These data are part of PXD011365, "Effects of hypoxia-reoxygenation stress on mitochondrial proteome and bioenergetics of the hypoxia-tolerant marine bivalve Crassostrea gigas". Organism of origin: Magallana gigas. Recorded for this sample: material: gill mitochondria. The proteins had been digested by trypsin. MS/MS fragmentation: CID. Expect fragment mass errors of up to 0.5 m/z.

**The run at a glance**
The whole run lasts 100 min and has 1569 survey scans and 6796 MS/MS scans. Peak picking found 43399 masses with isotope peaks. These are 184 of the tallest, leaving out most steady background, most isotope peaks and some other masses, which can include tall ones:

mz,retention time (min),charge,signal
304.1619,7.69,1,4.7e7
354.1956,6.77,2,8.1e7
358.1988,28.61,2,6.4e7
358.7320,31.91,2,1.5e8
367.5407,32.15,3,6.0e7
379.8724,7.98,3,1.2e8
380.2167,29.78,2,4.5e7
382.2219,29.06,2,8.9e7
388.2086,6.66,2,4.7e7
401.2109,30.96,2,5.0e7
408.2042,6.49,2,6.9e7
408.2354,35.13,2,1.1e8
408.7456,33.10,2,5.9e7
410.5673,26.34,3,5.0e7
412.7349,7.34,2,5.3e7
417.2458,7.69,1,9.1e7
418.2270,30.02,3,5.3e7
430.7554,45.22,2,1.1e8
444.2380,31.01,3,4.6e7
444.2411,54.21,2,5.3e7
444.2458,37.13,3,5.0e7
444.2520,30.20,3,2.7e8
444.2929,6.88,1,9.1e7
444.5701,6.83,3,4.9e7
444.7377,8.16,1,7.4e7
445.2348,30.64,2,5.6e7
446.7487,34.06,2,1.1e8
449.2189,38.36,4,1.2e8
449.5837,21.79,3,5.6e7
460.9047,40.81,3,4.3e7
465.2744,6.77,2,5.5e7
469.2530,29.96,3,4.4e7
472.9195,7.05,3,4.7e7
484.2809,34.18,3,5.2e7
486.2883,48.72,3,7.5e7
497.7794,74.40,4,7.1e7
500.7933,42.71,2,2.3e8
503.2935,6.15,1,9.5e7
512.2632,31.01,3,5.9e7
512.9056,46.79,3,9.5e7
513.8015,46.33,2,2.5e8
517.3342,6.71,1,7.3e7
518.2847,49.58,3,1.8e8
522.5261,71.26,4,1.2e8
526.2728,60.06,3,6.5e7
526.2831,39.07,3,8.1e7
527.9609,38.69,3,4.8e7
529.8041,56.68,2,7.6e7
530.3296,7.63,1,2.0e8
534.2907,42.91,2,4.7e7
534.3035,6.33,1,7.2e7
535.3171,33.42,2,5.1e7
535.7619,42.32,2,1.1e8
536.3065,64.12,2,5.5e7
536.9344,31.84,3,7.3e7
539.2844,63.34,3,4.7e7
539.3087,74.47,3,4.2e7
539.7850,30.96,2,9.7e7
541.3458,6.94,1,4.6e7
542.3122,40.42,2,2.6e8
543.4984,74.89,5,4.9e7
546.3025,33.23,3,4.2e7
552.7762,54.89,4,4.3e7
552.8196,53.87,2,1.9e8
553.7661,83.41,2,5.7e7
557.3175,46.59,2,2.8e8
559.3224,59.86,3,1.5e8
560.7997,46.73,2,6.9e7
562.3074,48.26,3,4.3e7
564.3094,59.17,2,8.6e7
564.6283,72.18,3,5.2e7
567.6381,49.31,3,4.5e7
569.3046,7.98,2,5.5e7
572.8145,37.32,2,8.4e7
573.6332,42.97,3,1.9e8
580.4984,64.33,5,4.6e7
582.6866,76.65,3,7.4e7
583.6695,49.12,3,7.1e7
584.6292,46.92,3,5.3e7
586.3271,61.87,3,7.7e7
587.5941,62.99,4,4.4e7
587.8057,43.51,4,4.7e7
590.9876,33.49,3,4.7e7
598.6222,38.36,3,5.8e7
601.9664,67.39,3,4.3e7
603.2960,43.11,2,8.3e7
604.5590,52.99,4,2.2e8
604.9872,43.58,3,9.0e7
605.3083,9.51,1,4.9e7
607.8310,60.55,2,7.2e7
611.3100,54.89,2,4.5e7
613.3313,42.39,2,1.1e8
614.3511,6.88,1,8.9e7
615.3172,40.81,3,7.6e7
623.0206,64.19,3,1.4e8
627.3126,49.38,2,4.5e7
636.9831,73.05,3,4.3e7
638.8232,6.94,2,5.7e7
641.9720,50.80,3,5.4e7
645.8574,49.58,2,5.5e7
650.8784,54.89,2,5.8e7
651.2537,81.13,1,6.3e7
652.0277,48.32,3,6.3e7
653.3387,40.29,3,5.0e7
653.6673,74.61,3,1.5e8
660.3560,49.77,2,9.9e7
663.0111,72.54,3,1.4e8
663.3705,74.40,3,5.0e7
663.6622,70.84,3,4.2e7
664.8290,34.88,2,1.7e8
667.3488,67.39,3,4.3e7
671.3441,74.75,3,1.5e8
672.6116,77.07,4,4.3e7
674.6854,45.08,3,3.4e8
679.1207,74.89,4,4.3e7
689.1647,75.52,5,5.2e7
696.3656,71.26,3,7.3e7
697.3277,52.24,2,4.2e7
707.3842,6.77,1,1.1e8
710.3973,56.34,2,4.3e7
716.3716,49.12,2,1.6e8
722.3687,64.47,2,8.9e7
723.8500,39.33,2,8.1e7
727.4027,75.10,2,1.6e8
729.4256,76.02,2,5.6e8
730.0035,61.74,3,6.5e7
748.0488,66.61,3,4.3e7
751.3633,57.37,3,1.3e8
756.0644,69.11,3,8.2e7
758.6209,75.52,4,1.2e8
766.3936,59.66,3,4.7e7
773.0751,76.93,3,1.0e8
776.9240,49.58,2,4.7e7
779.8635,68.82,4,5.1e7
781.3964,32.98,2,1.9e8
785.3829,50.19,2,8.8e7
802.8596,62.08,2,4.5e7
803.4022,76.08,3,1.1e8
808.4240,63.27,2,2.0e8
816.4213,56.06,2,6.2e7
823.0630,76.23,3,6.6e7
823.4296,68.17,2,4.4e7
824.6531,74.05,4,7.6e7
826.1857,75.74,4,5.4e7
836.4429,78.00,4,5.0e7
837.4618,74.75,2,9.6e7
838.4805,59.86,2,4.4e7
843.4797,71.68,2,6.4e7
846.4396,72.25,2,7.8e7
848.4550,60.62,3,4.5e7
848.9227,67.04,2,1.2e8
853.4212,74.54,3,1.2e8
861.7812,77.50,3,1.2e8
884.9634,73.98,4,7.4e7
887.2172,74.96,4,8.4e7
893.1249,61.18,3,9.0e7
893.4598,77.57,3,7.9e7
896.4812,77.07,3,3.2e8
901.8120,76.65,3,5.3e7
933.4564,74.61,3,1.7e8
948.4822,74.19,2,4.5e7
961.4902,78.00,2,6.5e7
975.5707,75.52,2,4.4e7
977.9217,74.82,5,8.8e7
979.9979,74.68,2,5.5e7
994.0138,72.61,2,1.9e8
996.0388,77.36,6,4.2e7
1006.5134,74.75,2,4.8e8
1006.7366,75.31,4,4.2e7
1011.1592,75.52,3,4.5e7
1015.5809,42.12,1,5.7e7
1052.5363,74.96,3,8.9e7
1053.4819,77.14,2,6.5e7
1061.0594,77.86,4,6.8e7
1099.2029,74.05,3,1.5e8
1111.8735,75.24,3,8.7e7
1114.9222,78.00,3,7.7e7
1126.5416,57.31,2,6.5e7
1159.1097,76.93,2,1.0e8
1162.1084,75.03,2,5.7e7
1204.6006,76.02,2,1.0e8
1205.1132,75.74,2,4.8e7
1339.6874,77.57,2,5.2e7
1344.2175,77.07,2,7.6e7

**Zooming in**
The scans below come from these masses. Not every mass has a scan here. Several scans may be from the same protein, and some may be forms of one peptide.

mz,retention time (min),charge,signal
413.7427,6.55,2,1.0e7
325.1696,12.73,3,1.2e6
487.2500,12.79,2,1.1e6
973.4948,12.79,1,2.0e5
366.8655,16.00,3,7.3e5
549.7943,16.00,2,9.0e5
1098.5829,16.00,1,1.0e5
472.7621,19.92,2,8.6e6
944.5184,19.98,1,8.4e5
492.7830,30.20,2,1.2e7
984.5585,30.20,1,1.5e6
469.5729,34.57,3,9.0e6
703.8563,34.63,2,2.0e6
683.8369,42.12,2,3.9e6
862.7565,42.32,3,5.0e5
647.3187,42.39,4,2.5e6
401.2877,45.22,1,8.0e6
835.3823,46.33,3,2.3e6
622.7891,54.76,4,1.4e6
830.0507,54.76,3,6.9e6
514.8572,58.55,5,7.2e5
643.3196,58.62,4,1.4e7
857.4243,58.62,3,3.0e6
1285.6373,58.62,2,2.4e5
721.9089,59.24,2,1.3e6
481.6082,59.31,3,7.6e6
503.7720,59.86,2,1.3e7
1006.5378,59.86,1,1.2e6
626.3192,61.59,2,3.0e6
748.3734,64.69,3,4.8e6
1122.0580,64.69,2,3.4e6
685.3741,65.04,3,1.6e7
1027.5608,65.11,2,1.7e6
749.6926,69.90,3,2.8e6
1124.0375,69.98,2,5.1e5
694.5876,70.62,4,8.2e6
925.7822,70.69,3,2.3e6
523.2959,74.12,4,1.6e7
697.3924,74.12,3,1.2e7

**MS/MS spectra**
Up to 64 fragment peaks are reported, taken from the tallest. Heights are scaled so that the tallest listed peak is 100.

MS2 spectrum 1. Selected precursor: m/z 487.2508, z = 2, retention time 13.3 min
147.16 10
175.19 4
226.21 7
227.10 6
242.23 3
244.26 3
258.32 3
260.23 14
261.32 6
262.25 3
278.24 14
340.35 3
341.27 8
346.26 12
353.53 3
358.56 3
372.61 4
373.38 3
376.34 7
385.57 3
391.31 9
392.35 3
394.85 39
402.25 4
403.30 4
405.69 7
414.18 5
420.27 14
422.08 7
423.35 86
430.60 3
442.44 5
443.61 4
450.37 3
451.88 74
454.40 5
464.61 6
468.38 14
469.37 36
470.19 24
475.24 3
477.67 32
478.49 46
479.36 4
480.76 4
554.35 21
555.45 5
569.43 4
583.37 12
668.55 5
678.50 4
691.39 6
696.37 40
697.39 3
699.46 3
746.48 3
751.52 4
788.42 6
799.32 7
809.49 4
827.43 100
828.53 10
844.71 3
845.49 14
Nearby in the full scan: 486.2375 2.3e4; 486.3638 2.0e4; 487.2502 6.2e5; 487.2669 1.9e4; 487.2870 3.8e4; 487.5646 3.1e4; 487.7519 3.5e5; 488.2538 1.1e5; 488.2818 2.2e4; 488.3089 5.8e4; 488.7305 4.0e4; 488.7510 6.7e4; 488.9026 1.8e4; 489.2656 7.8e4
Proposed sequence: AGGPHYLMK
How sure: 0.99
Source protein: Multifunctional fusion protein (CGI_10003285, K1RGD1, Magallana gigas)
Ion assignments: {"147.16": "y1", "260.23": "y2-H2O", "278.24": "y2", "346.26": "y5++", "391.31": "y3", "394.85": "y6++", "402.25": "b5-H2O", "420.27": "b5", "423.35": "y7++", "451.88": "y8++", "478.49": "precursor-H2O++", "554.35": "y4", "555.45": "y4 iso1", "583.37": "b6", "691.39": "y5", "696.37": "b7", "697.39": "b7 iso1", "788.42": "y6", "809.49": "b8-H2O", "827.43": "b8", "828.53": "b8 iso1", "845.49": "y7"}

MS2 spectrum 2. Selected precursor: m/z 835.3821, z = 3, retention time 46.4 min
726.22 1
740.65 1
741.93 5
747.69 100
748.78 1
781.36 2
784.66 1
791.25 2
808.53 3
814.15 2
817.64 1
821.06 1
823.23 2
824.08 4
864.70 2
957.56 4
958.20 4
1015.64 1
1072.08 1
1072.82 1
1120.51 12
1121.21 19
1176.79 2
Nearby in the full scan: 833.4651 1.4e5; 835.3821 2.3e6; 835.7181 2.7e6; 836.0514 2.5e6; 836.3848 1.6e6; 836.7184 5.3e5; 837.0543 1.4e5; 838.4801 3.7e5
Proposed sequence: YTPNDWM[Oxidation]TSNQGNYLASDRVR
How sure: 0.90
Source protein: Tektin (A0A8W8IGH4, Magallana gigas)
Ion assignments: {"747.69": "y19+++", "781.36": "y20+++", "864.70": "y15++", "957.56": "y16++", "1120.51": "y19++"}

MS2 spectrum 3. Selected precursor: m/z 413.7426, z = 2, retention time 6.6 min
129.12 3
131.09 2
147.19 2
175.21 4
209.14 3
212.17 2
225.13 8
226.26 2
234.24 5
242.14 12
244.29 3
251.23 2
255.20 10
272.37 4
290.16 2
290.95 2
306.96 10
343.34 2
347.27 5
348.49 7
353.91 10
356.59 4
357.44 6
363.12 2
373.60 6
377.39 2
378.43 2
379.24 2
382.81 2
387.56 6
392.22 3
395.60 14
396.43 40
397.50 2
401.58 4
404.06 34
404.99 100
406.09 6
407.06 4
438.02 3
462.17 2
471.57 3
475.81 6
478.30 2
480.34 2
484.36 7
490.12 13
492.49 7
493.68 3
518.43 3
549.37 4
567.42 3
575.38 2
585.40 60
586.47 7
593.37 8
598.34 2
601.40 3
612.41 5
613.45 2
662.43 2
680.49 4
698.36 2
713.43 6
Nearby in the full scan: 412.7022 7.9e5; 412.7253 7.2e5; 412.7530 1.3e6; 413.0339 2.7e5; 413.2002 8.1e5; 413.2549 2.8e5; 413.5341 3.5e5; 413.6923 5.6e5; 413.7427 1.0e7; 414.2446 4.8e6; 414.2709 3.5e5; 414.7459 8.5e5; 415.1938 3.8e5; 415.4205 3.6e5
Proposed sequence: LQTHLSK
How sure: 0.95
Source protein: Tektin (A0A8W8IGH4, Magallana gigas)
Ion assignments: {"129.12": "y1-H2O", "147.19": "y1", "225.13": "b2-NH3", "234.24": "y2", "242.14": "b2", "347.27": "y3", "404.99": "precursor-H2O++", "480.34": "b4", "484.36": "y4", "567.42": "y5-H2O", "575.38": "b5-H2O", "585.40": "y5", "586.47": "y5 iso1", "593.37": "b5", "662.43": "b6-H2O", "680.49": "b6", "713.43": "y6"}

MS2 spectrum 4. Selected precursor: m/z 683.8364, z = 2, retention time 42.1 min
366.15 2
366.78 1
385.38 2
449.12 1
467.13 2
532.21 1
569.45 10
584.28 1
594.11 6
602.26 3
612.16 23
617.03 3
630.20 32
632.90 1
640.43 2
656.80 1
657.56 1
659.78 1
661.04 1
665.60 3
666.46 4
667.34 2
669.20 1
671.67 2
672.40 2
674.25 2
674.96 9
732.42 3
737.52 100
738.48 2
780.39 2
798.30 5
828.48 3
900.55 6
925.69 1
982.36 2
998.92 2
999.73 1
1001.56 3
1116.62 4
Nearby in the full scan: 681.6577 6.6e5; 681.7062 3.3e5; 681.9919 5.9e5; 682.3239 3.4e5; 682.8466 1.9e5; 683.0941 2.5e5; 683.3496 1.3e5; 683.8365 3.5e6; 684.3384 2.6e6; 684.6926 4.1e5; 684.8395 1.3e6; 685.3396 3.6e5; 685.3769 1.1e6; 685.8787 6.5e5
Proposed sequence: SYDTYPAPSPLR
How sure: 0.99
Source protein: Tektin (A0A8W8IGH4, Magallana gigas)
Ion assignments: {"385.38": "y3", "467.13": "b4", "569.45": "y5", "602.26": "a5", "612.16": "b5-H2O", "630.20": "b5", "674.96": "precursor-H2O++", "737.52": "y7", "738.48": "y7 iso1", "780.39": "b7-H2O", "798.30": "b7", "900.55": "y8", "982.36": "b9", "1001.56": "y9", "1116.62": "y10"}

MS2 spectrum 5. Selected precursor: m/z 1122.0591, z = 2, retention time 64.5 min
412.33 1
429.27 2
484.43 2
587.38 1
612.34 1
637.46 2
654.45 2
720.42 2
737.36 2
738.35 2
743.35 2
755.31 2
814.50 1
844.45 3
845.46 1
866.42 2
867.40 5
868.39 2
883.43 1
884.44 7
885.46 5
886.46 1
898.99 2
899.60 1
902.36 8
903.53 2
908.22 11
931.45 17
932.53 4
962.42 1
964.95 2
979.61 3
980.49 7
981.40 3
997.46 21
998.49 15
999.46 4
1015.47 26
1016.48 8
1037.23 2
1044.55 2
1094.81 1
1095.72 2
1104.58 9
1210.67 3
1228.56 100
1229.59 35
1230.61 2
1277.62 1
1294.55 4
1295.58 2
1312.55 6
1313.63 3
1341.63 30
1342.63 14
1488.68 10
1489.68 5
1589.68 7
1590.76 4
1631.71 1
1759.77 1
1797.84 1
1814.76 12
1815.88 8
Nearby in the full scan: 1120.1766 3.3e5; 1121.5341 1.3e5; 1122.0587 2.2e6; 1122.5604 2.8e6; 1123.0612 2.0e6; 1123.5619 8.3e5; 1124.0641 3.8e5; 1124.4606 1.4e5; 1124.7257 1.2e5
Proposed sequence: LGGSNPQTFLPSISTMQSSYK
How sure: 0.99
Source protein: Tektin (A0A8W8IGH4, Magallana gigas)
Ion assignments: {"738.35": "b8-NH3", "755.31": "b8", "844.45": "y7", "845.46": "y7 iso1", "884.44": "b9-H2O", "898.99": "y16-H2O++", "902.36": "b9", "903.53": "b9 iso1", "908.22": "y16++", "931.45": "y8", "932.53": "y8 iso1", "997.46": "b10-H2O", "998.49": "b10-H2O iso1", "1015.47": "b10", "1016.48": "b10 iso1", "1044.55": "y9", "1210.67": "y11-H2O", "1228.56": "y11", "1229.59": "y11 iso1", "1294.55": "b13-H2O", "1312.55": "b13", "1313.63": "b13 iso1", "1341.63": "y12", "1342.63": "y12 iso1", "1488.68": "y13", "1489.68": "y13 iso1", "1589.68": "y14", "1590.76": "y14 iso1", "1631.71": "b16", "1759.77": "b17", "1814.76": "y16", "1815.88": "y16 iso1"}

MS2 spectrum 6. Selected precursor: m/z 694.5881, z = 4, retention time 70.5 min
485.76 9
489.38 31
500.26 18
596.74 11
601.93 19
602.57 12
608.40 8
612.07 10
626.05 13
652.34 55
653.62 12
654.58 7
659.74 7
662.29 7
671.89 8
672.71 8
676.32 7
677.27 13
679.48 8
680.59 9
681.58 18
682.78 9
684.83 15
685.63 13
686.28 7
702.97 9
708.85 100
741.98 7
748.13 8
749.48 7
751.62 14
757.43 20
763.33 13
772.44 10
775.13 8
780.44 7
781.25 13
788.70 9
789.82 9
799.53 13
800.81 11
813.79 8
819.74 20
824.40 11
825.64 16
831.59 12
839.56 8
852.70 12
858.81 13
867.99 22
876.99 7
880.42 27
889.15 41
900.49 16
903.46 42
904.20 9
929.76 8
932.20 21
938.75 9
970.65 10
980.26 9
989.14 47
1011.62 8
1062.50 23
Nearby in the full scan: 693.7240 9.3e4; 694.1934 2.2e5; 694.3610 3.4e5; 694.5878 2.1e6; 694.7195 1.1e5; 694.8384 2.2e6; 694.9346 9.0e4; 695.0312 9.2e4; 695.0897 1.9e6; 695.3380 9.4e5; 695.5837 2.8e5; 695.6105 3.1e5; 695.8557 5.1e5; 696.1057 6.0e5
Proposed sequence: DSVAREELVDTFRESAGNFYINDK
How sure: 0.99
Source protein: Multifunctional fusion protein (CGI_10003285, K1RGD1, Magallana gigas)
Ion assignments: {"489.38": "y4", "608.40": "b11++", "652.34": "y5", "708.85": "b19+++", "781.25": "y13++", "799.53": "y6", "824.40": "b14++", "831.59": "y14++", "867.99": "b15++", "889.15": "y15++", "900.49": "b8", "903.46": "b16++", "932.20": "b17++", "938.75": "y16++", "970.65": "y8", "989.14": "b18++", "1062.50": "b19++"}

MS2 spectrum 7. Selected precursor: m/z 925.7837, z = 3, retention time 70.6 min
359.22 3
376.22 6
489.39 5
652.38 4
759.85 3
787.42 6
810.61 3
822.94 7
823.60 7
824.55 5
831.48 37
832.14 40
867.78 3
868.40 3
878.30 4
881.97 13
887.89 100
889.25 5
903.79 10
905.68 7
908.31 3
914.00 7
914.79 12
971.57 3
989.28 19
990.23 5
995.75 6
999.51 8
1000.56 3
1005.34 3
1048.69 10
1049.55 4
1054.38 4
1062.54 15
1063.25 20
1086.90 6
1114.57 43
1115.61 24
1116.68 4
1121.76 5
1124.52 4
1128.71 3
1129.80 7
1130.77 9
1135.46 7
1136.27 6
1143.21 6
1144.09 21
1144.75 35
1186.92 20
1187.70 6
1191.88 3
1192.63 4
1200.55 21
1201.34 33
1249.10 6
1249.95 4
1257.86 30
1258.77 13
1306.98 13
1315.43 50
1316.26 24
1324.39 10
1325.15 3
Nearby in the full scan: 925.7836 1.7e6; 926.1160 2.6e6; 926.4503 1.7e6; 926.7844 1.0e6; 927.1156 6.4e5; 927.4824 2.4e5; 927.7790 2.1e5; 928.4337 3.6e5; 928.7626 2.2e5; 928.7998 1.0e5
Same neutral mass as scan 6, at another charge and at about the same time. Shared peaks include scan 6's b16++, b18++, b19++, y4, y5 and y14++.
Proposed sequence: DSVAREELVDTFRESAGNFYINDK
How sure: 0.99
Source protein: Multifunctional fusion protein (CGI_10003285, K1RGD1, Magallana gigas)
Ion assignments: {"359.22": "y3-NH3", "376.22": "y3", "489.39": "y4", "652.38": "y5", "759.85": "b13++", "787.42": "b7", "831.48": "y14++", "887.89": "y23+++", "903.79": "b16++", "989.28": "b18++", "999.51": "b9", "1000.56": "b9 iso1", "1062.54": "b19++", "1114.57": "b10", "1115.61": "b10 iso1", "1128.71": "y10", "1144.09": "b20++", "1200.55": "b21++", "1257.86": "b22++", "1315.43": "b23++"}

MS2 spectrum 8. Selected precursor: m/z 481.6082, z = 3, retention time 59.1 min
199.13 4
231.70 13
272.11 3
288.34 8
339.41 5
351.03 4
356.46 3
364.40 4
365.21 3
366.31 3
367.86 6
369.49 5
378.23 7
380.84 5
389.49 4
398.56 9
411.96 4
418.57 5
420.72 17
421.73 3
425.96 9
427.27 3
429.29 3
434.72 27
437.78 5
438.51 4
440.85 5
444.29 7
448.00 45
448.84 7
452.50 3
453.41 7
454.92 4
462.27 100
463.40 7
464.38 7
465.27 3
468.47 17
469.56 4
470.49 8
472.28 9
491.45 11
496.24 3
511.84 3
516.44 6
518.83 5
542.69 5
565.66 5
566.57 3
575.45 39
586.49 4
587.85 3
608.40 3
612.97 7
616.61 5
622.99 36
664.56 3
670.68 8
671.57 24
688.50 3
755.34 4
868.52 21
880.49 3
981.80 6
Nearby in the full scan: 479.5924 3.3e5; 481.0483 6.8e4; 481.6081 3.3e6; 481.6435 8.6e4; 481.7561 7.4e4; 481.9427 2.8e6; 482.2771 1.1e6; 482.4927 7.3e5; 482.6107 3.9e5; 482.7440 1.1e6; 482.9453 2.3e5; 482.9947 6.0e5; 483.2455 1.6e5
Proposed sequence: TPLKEWLLPSMK
How sure: 0.99
Source protein: Multifunctional fusion protein (CGI_10003285, K1RGD1, Magallana gigas)
Ion assignments: {"199.13": "b2", "231.70": "y4++", "288.34": "y5++", "425.96": "b7-H2O++", "434.72": "b7++", "437.78": "y7++", "444.29": "y4-H2O", "448.00": "y11+++", "462.27": "y4", "463.40": "y4 iso1", "491.45": "b8++", "575.45": "y5", "622.99": "y10++", "671.57": "y11++", "688.50": "y6", "755.34": "b6", "868.52": "b7"}

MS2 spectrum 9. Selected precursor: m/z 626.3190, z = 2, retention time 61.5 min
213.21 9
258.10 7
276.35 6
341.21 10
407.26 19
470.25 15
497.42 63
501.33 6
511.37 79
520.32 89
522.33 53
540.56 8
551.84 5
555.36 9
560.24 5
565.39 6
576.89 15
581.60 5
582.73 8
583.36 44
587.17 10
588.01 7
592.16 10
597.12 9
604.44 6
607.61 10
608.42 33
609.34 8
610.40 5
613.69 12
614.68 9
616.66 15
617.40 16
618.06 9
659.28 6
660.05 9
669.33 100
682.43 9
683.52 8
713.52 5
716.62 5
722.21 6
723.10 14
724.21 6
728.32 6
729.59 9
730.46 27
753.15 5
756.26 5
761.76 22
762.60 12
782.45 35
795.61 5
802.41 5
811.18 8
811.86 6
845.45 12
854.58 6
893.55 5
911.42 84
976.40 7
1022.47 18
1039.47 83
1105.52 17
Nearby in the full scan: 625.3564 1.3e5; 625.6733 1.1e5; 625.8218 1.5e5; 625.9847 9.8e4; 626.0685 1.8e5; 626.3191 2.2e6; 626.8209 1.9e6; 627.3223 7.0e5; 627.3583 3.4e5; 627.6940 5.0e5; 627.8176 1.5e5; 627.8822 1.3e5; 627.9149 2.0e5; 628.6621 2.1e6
Proposed sequence: VLQEIFDMEK
How sure: 0.99
Source protein: Tektin (A0A8W8IGH4, Magallana gigas)
Ion assignments: {"213.21": "b2", "258.10": "y2-H2O", "276.35": "y2", "341.21": "b3", "407.26": "y3", "470.25": "b4", "511.37": "y8-H2O++", "520.32": "y8++", "522.33": "y4", "555.36": "a5", "565.39": "b5-H2O", "576.89": "y9++", "583.36": "b5", "617.40": "precursor-H2O++", "669.33": "y5", "713.52": "b6-NH3", "730.46": "b6", "782.45": "y6", "845.45": "b7", "893.55": "y7-H2O", "911.42": "y7", "976.40": "b8", "1022.47": "y8-NH3", "1039.47": "y8", "1105.52": "b9"}

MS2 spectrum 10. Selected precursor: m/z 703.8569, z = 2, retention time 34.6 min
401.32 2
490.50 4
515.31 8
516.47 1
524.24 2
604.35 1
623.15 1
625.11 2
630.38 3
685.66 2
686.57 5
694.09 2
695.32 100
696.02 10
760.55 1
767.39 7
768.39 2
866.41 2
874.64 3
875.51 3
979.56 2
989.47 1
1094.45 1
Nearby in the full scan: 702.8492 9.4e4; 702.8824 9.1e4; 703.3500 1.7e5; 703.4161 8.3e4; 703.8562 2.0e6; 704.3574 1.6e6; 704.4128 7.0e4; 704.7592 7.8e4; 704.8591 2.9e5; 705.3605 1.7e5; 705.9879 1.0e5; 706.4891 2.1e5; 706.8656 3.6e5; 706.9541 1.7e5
Proposed sequence: QAIDLVHDNPER
How sure: 0.99
Source protein: Tektin (A0A8W8IGH4, Magallana gigas)
Ion assignments: {"401.32": "y3", "490.50": "y8++", "515.31": "y4", "516.47": "y4 iso1", "630.38": "y5", "695.32": "precursor-H2O++", "767.39": "y6", "768.39": "y6 iso1", "866.41": "y7", "874.64": "b8-H2O", "875.51": "b8-NH3", "989.47": "b9-NH3"}

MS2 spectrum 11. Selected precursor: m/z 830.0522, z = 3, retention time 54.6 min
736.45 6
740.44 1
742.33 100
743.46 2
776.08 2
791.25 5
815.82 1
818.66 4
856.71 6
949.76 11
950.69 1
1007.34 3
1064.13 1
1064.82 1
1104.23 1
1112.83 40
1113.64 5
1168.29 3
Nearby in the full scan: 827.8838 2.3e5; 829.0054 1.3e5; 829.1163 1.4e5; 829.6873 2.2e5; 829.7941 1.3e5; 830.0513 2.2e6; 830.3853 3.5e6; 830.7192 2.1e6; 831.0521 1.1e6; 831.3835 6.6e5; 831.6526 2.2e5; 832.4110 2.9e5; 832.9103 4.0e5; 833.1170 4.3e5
Relative to scan 2, this peptide measures about 15.99 Da lighter. Shifted by that mass, divided by the ion's charge: scan 2's y15++ to 856.71, y16++ to 949.76, y19++ to 1112.83, y19+++ to 742.33.
Proposed sequence: YTPNDWMTSNQGNYLASDRVR
How sure: 0.90
Source protein: Tektin (A0A8W8IGH4, Magallana gigas)
Ion assignments: {"742.33": "y19+++", "791.25": "y14++", "856.71": "y15++", "949.76": "y16++", "1007.34": "y17++", "1112.83": "y19++"}

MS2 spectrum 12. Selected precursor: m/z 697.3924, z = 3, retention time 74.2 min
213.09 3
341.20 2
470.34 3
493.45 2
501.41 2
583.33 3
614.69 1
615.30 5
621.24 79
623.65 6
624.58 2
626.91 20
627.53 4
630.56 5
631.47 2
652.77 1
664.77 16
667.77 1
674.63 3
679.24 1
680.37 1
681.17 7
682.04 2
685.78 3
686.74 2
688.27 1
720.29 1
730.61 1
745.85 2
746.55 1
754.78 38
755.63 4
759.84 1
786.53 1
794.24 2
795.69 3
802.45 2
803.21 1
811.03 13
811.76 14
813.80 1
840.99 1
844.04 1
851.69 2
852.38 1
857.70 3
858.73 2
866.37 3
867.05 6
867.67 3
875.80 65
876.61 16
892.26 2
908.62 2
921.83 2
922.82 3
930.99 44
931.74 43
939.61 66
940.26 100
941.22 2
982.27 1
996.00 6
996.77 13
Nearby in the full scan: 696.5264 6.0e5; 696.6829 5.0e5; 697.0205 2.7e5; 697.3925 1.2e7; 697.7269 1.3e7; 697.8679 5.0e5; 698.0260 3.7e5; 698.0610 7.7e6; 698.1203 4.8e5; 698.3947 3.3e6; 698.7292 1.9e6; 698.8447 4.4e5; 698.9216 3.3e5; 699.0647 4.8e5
Against scan 9, the neutral mass is about 838.53 Da heavier. Shared peaks include scan 9's b2, b3, b4 and b5. Moved by the same mass, divided by the ion's charge: that scan's y8++ to 939.61 (y15++ here).
Proposed sequence: VLQEIFDMEKNIELLKK
How sure: 0.99
Source protein: Tektin (A0A8W8IGH4, Magallana gigas)
Ion assignments: {"213.09": "b2", "341.20": "b3", "470.34": "b4", "583.33": "b5", "623.65": "y10++", "626.91": "y15+++", "630.56": "y5", "631.47": "y5 iso1", "664.77": "y16+++", "674.63": "b11++", "681.17": "y11++", "754.78": "y12++", "795.69": "b13++", "811.03": "y13++", "857.70": "y7", "858.73": "y7 iso1", "875.80": "y14++", "908.62": "b15++", "939.61": "y15++"}

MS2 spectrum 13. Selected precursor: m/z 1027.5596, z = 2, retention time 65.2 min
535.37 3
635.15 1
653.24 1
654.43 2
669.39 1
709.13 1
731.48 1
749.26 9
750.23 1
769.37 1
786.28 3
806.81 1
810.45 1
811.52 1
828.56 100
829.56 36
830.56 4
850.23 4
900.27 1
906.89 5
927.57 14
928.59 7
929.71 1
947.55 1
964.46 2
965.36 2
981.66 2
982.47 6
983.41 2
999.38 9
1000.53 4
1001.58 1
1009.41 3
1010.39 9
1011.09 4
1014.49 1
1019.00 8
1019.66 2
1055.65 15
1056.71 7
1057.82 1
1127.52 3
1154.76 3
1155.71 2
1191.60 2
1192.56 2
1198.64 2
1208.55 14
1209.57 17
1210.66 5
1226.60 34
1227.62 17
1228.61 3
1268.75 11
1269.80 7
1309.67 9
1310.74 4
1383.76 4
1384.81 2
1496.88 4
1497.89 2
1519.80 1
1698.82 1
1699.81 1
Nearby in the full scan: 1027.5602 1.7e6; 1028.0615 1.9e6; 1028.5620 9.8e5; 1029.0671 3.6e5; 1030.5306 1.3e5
Proposed sequence: NQLSDLDNVKVPPVFAAAR
How sure: 0.99
Source protein: Tektin (A0A8W8IGH4, Magallana gigas)
Ion assignments: {"535.37": "y5", "749.26": "y14++", "769.37": "b7-NH3", "786.28": "b7", "828.56": "y8", "829.56": "y8 iso1", "850.23": "y16++", "927.57": "y9", "928.59": "y9 iso1", "982.47": "b9-NH3", "983.41": "b9-NH3 iso1", "999.38": "b9", "1000.53": "b9 iso1", "1055.65": "y10", "1056.71": "y10 iso1", "1127.52": "b10", "1154.76": "y11", "1155.71": "y11 iso1", "1208.55": "b11-H2O", "1209.57": "b11-NH3", "1210.66": "b11-NH3 iso1", "1226.60": "b11", "1227.62": "b11 iso1", "1268.75": "y12", "1269.80": "y12 iso1", "1383.76": "y13", "1384.81": "y13 iso1", "1496.88": "y14", "1497.89": "y14 iso1", "1519.80": "b14"}

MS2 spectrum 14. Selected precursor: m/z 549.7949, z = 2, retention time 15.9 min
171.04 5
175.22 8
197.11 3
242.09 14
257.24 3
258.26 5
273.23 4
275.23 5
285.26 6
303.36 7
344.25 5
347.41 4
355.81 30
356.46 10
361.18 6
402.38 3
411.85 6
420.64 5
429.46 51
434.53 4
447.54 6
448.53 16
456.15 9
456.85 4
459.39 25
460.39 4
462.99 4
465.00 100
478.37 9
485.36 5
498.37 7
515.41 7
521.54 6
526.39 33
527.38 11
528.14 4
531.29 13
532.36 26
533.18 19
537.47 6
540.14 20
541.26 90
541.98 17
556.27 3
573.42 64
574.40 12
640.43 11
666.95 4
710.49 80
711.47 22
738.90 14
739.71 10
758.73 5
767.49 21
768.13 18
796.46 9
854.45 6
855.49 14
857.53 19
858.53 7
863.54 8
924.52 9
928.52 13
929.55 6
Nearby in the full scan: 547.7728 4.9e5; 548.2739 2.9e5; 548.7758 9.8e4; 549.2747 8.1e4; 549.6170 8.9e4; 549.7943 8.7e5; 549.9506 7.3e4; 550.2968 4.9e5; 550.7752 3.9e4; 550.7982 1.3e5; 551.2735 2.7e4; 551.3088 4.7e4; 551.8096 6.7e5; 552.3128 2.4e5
Proposed sequence: GIAFHNGVQR
How sure: 0.99
Source protein: Tektin (A0A8W8IGH4, Magallana gigas)
Ion assignments: {"175.22": "y1", "285.26": "y2-H2O", "303.36": "y2", "355.81": "y6++", "402.38": "y3", "429.46": "y7++", "459.39": "y4", "460.39": "y4 iso1", "465.00": "y8++", "498.37": "a5", "521.54": "y9++", "526.39": "b5", "527.38": "b5 iso1", "541.26": "precursor-H2O++", "573.42": "y5", "574.40": "y5 iso1", "640.43": "b6", "710.49": "y6", "711.47": "y6 iso1", "796.46": "b8", "857.53": "y7", "858.53": "y7 iso1", "924.52": "b9", "928.52": "y8", "929.55": "y8 iso1"}

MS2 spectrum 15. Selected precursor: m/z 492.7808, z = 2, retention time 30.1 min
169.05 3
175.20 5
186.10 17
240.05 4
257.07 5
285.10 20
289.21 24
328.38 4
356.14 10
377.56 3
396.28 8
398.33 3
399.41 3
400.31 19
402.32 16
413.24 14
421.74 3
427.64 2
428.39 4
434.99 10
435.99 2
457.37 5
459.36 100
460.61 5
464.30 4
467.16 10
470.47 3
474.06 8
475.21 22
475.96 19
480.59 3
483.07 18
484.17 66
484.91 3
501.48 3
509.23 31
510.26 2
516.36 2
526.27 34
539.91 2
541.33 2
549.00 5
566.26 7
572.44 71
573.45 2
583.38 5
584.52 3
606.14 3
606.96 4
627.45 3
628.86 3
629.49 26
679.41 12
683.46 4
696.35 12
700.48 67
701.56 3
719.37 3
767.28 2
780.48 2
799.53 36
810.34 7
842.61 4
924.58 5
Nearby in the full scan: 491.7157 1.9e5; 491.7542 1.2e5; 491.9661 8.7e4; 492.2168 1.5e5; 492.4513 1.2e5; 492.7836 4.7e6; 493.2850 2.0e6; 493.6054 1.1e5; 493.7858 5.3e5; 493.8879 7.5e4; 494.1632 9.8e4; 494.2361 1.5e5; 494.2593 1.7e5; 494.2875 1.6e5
Proposed sequence: ANVQLGLNR
How sure: 0.90
Source protein: Tektin (A0A8W8IGH4, Magallana gigas)
Ion assignments: {"169.05": "b2-NH3", "175.20": "y1", "186.10": "b2", "285.10": "b3", "289.21": "y2", "396.28": "b4-NH3", "400.31": "y7++", "402.32": "y3", "413.24": "b4", "457.37": "y8++", "459.36": "y4", "484.17": "precursor-H2O++", "526.27": "b5", "566.26": "b6-NH3", "572.44": "y5", "573.45": "y5 iso1", "583.38": "b6", "584.52": "b6 iso1", "679.41": "b7-NH3", "683.46": "y6-NH3", "696.35": "b7", "700.48": "y6", "701.56": "y6 iso1", "799.53": "y7"}

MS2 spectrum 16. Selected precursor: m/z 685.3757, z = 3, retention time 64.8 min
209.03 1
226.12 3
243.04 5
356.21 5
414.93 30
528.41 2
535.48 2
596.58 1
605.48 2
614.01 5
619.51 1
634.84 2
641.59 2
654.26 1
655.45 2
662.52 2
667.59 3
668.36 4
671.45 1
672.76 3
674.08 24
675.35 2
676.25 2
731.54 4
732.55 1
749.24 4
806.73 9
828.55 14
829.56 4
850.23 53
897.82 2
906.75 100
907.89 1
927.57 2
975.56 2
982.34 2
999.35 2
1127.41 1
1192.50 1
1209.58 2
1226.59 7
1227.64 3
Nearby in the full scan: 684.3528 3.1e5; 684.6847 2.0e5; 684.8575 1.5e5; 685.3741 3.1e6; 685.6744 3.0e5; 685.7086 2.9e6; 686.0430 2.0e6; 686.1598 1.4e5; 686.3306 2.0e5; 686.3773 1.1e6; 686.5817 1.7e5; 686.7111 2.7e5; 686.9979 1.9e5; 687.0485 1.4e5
The same neutral mass as scan 13, in a different charge state and at about the same time. The peaks in common include scan 13's b11, y8, y9, y14++ and y16++.
Proposed sequence: NQLSDLDNVKVPPVFAAAR
How sure: 0.99
Source protein: Tektin (A0A8W8IGH4, Magallana gigas)
Ion assignments: {"226.12": "b2-NH3", "243.04": "b2", "356.21": "b3", "414.93": "y8++", "614.01": "b11++", "634.84": "y12++", "731.54": "y7", "732.55": "y7 iso1", "749.24": "y14++", "806.73": "y15++", "828.55": "y8", "829.56": "y8 iso1", "850.23": "y16++", "906.75": "y17++", "927.57": "y9", "1209.58": "b11-NH3", "1226.59": "b11", "1227.64": "b11 iso1"}

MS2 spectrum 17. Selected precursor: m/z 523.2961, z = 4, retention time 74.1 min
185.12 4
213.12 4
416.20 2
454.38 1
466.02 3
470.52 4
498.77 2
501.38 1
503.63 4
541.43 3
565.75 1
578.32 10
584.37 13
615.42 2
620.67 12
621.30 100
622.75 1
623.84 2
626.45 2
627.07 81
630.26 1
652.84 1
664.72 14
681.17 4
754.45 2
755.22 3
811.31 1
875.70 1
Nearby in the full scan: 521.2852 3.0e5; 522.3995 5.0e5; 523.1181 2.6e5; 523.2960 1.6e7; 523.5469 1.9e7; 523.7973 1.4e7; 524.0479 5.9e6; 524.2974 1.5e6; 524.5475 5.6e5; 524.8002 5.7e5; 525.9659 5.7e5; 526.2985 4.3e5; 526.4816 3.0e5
Same neutral mass as scan 12, at another charge and at about the same time. The peaks in common include that scan's b2, y11++, y12++, y15+++ and y16+++.
Proposed sequence: VLQEIFDMEKNIELLKK
How sure: 0.99
Source protein: Tektin (A0A8W8IGH4, Magallana gigas)
Ion assignments: {"185.12": "a2", "213.12": "b2", "416.20": "y10+++", "503.63": "y12+++", "578.32": "y14-H2O+++ or y14-NH3+++", "584.37": "y14+++", "620.67": "y15-H2O+++", "627.07": "y15+++", "664.72": "y16+++", "681.17": "y11++", "754.45": "y12++"}

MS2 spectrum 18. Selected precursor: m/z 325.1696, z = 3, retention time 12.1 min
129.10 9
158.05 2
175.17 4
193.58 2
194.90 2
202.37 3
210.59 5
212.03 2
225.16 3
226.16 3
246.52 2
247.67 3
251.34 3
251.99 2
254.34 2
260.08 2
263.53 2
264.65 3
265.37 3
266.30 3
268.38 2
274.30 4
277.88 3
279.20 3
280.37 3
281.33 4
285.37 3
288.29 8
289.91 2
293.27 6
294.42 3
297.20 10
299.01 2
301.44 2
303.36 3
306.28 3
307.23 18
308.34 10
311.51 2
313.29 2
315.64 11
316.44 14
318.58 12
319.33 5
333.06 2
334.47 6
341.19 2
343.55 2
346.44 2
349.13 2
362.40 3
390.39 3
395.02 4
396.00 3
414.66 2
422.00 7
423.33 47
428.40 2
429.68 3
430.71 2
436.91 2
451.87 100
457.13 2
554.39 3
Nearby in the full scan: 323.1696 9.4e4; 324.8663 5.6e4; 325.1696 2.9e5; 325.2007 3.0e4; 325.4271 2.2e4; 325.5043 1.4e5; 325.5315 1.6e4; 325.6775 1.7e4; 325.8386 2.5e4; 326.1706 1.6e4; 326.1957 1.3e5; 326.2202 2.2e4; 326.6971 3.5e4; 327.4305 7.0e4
Same neutral mass as scan 1, in a different charge state. Shared peaks include that scan's y4, y7++ and y8++.
Proposed sequence: AGGPHYLMK
How sure: 0.99
Source protein: Multifunctional fusion protein (CGI_10003285, K1RGD1, Magallana gigas)
Ion assignments: {"129.10": "b2", "423.33": "y7++", "451.87": "y8++", "554.39": "y4"}

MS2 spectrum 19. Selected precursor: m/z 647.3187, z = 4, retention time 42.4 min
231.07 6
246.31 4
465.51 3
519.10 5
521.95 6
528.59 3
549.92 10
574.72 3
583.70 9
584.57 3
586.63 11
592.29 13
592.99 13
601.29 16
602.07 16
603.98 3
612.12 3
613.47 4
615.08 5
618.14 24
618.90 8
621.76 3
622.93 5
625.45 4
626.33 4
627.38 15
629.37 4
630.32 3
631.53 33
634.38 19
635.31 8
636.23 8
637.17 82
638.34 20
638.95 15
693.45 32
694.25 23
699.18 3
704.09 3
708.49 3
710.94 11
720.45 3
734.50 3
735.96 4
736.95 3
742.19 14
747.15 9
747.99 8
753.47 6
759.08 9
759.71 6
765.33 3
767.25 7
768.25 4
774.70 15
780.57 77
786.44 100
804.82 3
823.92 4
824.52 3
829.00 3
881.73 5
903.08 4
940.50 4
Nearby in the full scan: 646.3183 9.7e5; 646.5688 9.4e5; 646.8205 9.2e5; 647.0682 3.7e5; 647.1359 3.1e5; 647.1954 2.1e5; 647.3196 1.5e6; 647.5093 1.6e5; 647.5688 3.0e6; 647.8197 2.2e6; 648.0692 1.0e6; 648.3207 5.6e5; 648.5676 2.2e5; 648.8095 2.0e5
Proposed sequence: TEVQHETDNM[Oxidation]ITEINALQEAKR
How sure: 0.99
Source protein: Tektin (A0A8W8IGH4, Magallana gigas)
Ion assignments: {"231.07": "b2", "549.92": "y14+++", "586.63": "y10++", "601.29": "b10++", "631.53": "y5", "637.17": "y11++", "693.45": "y12++", "708.49": "b12++", "786.44": "y20+++", "823.92": "y14++", "940.50": "b8"}

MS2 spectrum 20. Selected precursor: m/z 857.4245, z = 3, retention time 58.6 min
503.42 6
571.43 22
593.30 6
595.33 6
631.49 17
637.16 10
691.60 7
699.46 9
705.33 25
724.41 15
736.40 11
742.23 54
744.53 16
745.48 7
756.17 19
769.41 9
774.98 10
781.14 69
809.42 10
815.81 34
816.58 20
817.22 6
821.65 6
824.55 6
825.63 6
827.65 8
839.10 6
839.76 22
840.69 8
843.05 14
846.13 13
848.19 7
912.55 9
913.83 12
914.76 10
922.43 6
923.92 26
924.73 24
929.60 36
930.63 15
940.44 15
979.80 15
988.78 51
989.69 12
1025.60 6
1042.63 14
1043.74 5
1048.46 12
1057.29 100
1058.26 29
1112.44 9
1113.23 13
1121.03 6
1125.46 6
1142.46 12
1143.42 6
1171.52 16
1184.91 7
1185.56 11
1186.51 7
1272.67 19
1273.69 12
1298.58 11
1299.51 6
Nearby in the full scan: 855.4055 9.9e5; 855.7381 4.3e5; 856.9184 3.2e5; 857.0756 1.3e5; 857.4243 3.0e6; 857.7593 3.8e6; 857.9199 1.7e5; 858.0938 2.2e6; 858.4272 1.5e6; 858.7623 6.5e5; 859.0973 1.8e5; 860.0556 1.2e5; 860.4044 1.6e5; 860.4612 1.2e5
Compared with scan 19, the neutral mass is about 15.99 Da lighter. Recurring here: that scan's b8, y5 and y11++. Moved by the same mass, divided by the ion's charge: that scan's b10++ to 593.30, y14++ to 815.81, y20+++ to 781.14.
Proposed sequence: TEVQHETDNMITEINALQEAKR
How sure: 0.99
Source protein: Tektin (A0A8W8IGH4, Magallana gigas)
Ion assignments: {"503.42": "y4", "593.30": "b10++", "595.33": "b5", "631.49": "y5", "637.16": "y11++", "705.33": "y18+++", "724.41": "b6", "744.53": "y6", "745.48": "y6 iso1", "781.14": "y20+++", "815.81": "y14++", "821.65": "b14++", "912.55": "y8-NH3 or a8", "922.43": "b8-H2O", "923.92": "y16++", "929.60": "y8", "930.63": "y8 iso1", "940.44": "b8", "988.78": "y17++", "1042.63": "y9", "1043.74": "y9 iso1", "1057.29": "y18++", "1121.03": "y19++", "1185.56": "b10", "1186.51": "b10 iso1", "1272.67": "y11", "1273.69": "y11 iso1", "1298.58": "b11", "1299.51": "b11 iso1"}

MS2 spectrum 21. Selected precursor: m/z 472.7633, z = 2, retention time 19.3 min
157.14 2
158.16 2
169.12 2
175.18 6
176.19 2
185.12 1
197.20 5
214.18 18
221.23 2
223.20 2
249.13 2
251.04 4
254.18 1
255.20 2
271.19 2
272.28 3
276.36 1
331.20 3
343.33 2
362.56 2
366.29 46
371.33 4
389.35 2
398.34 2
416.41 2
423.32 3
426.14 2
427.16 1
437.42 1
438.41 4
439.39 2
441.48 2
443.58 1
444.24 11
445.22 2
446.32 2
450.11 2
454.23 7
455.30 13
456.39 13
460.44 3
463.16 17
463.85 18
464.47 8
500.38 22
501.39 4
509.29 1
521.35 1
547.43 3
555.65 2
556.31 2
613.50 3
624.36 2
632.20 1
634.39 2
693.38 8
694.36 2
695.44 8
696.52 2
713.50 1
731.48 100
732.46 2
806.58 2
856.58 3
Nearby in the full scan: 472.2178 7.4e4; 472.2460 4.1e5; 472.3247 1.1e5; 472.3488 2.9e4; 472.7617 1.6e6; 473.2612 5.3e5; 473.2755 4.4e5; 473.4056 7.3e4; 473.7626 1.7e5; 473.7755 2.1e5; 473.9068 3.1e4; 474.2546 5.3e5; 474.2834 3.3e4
Proposed sequence: VNPSSALTR
How sure: 0.99
Source protein: Tektin (A0A8W8IGH4, Magallana gigas)
Ion assignments: {"175.18": "y1", "197.20": "b2-NH3", "214.18": "b2", "366.29": "y7++", "371.33": "y3-H2O", "398.34": "b4", "423.32": "y8++", "460.44": "y4", "463.85": "precursor-H2O++", "547.43": "y5", "556.31": "b6", "634.39": "y6", "731.48": "y7", "732.46": "y7 iso1"}

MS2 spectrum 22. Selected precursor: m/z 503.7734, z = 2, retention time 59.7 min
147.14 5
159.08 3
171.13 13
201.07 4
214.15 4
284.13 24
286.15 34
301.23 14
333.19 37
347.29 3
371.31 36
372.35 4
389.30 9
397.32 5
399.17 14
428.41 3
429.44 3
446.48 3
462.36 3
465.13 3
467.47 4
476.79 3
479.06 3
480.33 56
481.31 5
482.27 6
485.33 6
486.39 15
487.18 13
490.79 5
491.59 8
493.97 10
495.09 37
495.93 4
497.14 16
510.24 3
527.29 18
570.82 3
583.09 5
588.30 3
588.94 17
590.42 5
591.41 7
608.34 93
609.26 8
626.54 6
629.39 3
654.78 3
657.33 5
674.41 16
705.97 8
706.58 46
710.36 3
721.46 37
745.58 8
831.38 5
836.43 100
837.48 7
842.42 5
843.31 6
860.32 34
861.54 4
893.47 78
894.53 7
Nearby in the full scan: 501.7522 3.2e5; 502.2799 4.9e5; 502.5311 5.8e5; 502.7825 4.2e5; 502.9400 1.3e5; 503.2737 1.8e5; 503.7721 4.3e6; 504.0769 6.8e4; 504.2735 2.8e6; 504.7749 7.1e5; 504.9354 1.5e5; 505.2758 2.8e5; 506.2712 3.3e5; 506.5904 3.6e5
Proposed sequence: LGDIQFWK
How sure: 0.99
Source protein: Tektin (A0A8W8IGH4, Magallana gigas)
Ion assignments: {"147.14": "y1", "159.08": "imm(W)", "171.13": "b2", "286.15": "b3", "333.19": "y2", "399.17": "b4", "462.36": "y3-H2O", "480.33": "y3", "481.31": "y3 iso1", "495.09": "precursor-H2O++", "510.24": "b5-NH3", "527.29": "b5", "608.34": "y4", "609.26": "y4 iso1", "657.33": "b6-NH3", "674.41": "b6", "721.46": "y5", "836.43": "y6", "837.48": "y6 iso1", "842.42": "b7-H2O", "860.32": "b7", "893.47": "y7", "894.53": "y7 iso1"}

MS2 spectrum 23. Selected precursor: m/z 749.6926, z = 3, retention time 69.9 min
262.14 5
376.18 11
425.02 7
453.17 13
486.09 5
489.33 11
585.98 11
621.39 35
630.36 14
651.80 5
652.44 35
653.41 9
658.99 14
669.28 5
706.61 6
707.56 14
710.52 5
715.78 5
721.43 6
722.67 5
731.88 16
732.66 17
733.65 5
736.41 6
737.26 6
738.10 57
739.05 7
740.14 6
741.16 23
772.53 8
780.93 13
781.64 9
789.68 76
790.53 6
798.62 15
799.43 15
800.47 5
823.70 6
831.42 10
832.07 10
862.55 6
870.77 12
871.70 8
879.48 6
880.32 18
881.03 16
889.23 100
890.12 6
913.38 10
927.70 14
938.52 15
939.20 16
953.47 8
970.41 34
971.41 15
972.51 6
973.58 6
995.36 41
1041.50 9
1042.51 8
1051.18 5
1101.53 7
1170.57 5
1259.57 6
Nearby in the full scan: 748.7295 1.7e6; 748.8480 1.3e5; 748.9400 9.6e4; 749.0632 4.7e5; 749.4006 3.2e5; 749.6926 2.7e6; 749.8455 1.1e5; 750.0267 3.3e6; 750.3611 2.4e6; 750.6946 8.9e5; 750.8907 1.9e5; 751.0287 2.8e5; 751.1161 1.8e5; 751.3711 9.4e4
Relative to scan 6, the neutral mass is about 528.27 Da lighter. Recurring here: scan 6's y4, y5, y8, y13++, y14++, y15++ and y16++. Shifted by that mass, divided by the ion's charge: that scan's b19++ to 798.62 (b14++ here).
Proposed sequence: EELVDTFRESAGNFYINDK
How sure: 0.99
Source protein: Multifunctional fusion protein (CGI_10003285, K1RGD1, Magallana gigas)
Ion assignments: {"262.14": "y2", "376.18": "y3", "453.17": "b4-H2O", "489.33": "y4", "630.36": "b11-H2O++", "652.44": "y5", "653.41": "y5 iso1", "658.99": "b12-H2O++", "669.28": "b6-H2O", "707.56": "y12++", "715.78": "b13-H2O++", "780.93": "y13++", "789.68": "b14-H2O++", "798.62": "b14++", "831.42": "y14++", "889.23": "y15++", "913.38": "y7", "927.70": "b16-H2O++", "938.52": "y16++", "953.47": "y8-NH3", "970.41": "y8", "971.41": "y8 iso1", "973.58": "b8-NH3", "995.36": "y17++", "1041.50": "y9", "1101.53": "b9-H2O", "1259.57": "b11-H2O"}

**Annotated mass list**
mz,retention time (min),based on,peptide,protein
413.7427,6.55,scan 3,LQTHLSK,Tektin (A0A8W8IGH4)
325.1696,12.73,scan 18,AGGPHYLMK,Multifunctional fusion protein (K1RGD1)
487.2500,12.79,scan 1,AGGPHYLMK,Multifunctional fusion protein (K1RGD1)
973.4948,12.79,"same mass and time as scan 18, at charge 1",AGGPHYLMK,Multifunctional fusion protein (K1RGD1)
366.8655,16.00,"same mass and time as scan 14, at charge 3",GIAFHNGVQR,Tektin (A0A8W8IGH4)
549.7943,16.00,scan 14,GIAFHNGVQR,Tektin (A0A8W8IGH4)
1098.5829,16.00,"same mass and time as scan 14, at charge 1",GIAFHNGVQR,Tektin (A0A8W8IGH4)
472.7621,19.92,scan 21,VNPSSALTR,Tektin (A0A8W8IGH4)
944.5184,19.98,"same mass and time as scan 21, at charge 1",VNPSSALTR,Tektin (A0A8W8IGH4)
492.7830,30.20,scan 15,ANVQLGLNR,Tektin (A0A8W8IGH4)
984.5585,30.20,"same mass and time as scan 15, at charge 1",ANVQLGLNR,Tektin (A0A8W8IGH4)
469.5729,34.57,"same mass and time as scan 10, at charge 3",QAIDLVHDNPER,Tektin (A0A8W8IGH4)
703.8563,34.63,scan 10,QAIDLVHDNPER,Tektin (A0A8W8IGH4)
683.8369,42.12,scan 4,SYDTYPAPSPLR,Tektin (A0A8W8IGH4)
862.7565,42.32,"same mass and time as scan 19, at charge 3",TEVQHETDNM[Oxidation]ITEINALQEAKR,Tektin (A0A8W8IGH4)
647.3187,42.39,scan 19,TEVQHETDNM[Oxidation]ITEINALQEAKR,Tektin (A0A8W8IGH4)
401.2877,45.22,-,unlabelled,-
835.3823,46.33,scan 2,YTPNDWM[Oxidation]TSNQGNYLASDRVR,Tektin (A0A8W8IGH4)
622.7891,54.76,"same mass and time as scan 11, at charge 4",YTPNDWMTSNQGNYLASDRVR,Tektin (A0A8W8IGH4)
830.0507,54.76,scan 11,YTPNDWMTSNQGNYLASDRVR,Tektin (A0A8W8IGH4)
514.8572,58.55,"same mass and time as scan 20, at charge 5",TEVQHETDNMITEINALQEAKR,Tektin (A0A8W8IGH4)
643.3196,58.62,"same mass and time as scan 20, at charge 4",TEVQHETDNMITEINALQEAKR,Tektin (A0A8W8IGH4)
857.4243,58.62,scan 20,TEVQHETDNMITEINALQEAKR,Tektin (A0A8W8IGH4)
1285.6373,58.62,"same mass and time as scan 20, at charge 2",TEVQHETDNMITEINALQEAKR,Tektin (A0A8W8IGH4)
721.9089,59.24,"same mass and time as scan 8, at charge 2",TPLKEWLLPSMK,Multifunctional fusion protein (K1RGD1)
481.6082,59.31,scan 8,TPLKEWLLPSMK,Multifunctional fusion protein (K1RGD1)
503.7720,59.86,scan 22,LGDIQFWK,Tektin (A0A8W8IGH4)
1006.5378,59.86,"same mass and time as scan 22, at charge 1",LGDIQFWK,Tektin (A0A8W8IGH4)
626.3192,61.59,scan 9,VLQEIFDMEK,Tektin (A0A8W8IGH4)
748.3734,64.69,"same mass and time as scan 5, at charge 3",LGGSNPQTFLPSISTMQSSYK,Tektin (A0A8W8IGH4)
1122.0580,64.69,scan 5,LGGSNPQTFLPSISTMQSSYK,Tektin (A0A8W8IGH4)
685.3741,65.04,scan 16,NQLSDLDNVKVPPVFAAAR,Tektin (A0A8W8IGH4)
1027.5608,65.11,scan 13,NQLSDLDNVKVPPVFAAAR,Tektin (A0A8W8IGH4)
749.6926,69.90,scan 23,EELVDTFRESAGNFYINDK,Multifunctional fusion protein (K1RGD1)
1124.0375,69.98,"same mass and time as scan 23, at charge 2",EELVDTFRESAGNFYINDK,Multifunctional fusion protein (K1RGD1)
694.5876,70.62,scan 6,DSVAREELVDTFRESAGNFYINDK,Multifunctional fusion protein (K1RGD1)
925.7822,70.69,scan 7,DSVAREELVDTFRESAGNFYINDK,Multifunctional fusion protein (K1RGD1)
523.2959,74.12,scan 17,VLQEIFDMEKNIELLKK,Tektin (A0A8W8IGH4)
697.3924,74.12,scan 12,VLQEIFDMEKNIELLKK,Tektin (A0A8W8IGH4)

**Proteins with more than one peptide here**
- Scans 1, 6, 7, 8, 18 and 23: 4 peptides of Multifunctional fusion protein (CGI_10003285, K1RGD1, Magallana gigas). These scans cover residues 491-514, 537-545 and 557-568 of its 568 residues.
- Scans 2, 3, 4, 5, 9, 10, 11, 12, 13, 14, 15, 16, 17, 19, 20, 21 and 22: 13 peptides of Tektin (A0A8W8IGH4, Magallana gigas). These scans cover residues 34-66, 85-93, 103-121, 128-148, 184-213, 240-251, 274-282, 314-323 and 395-418 of its 523 residues.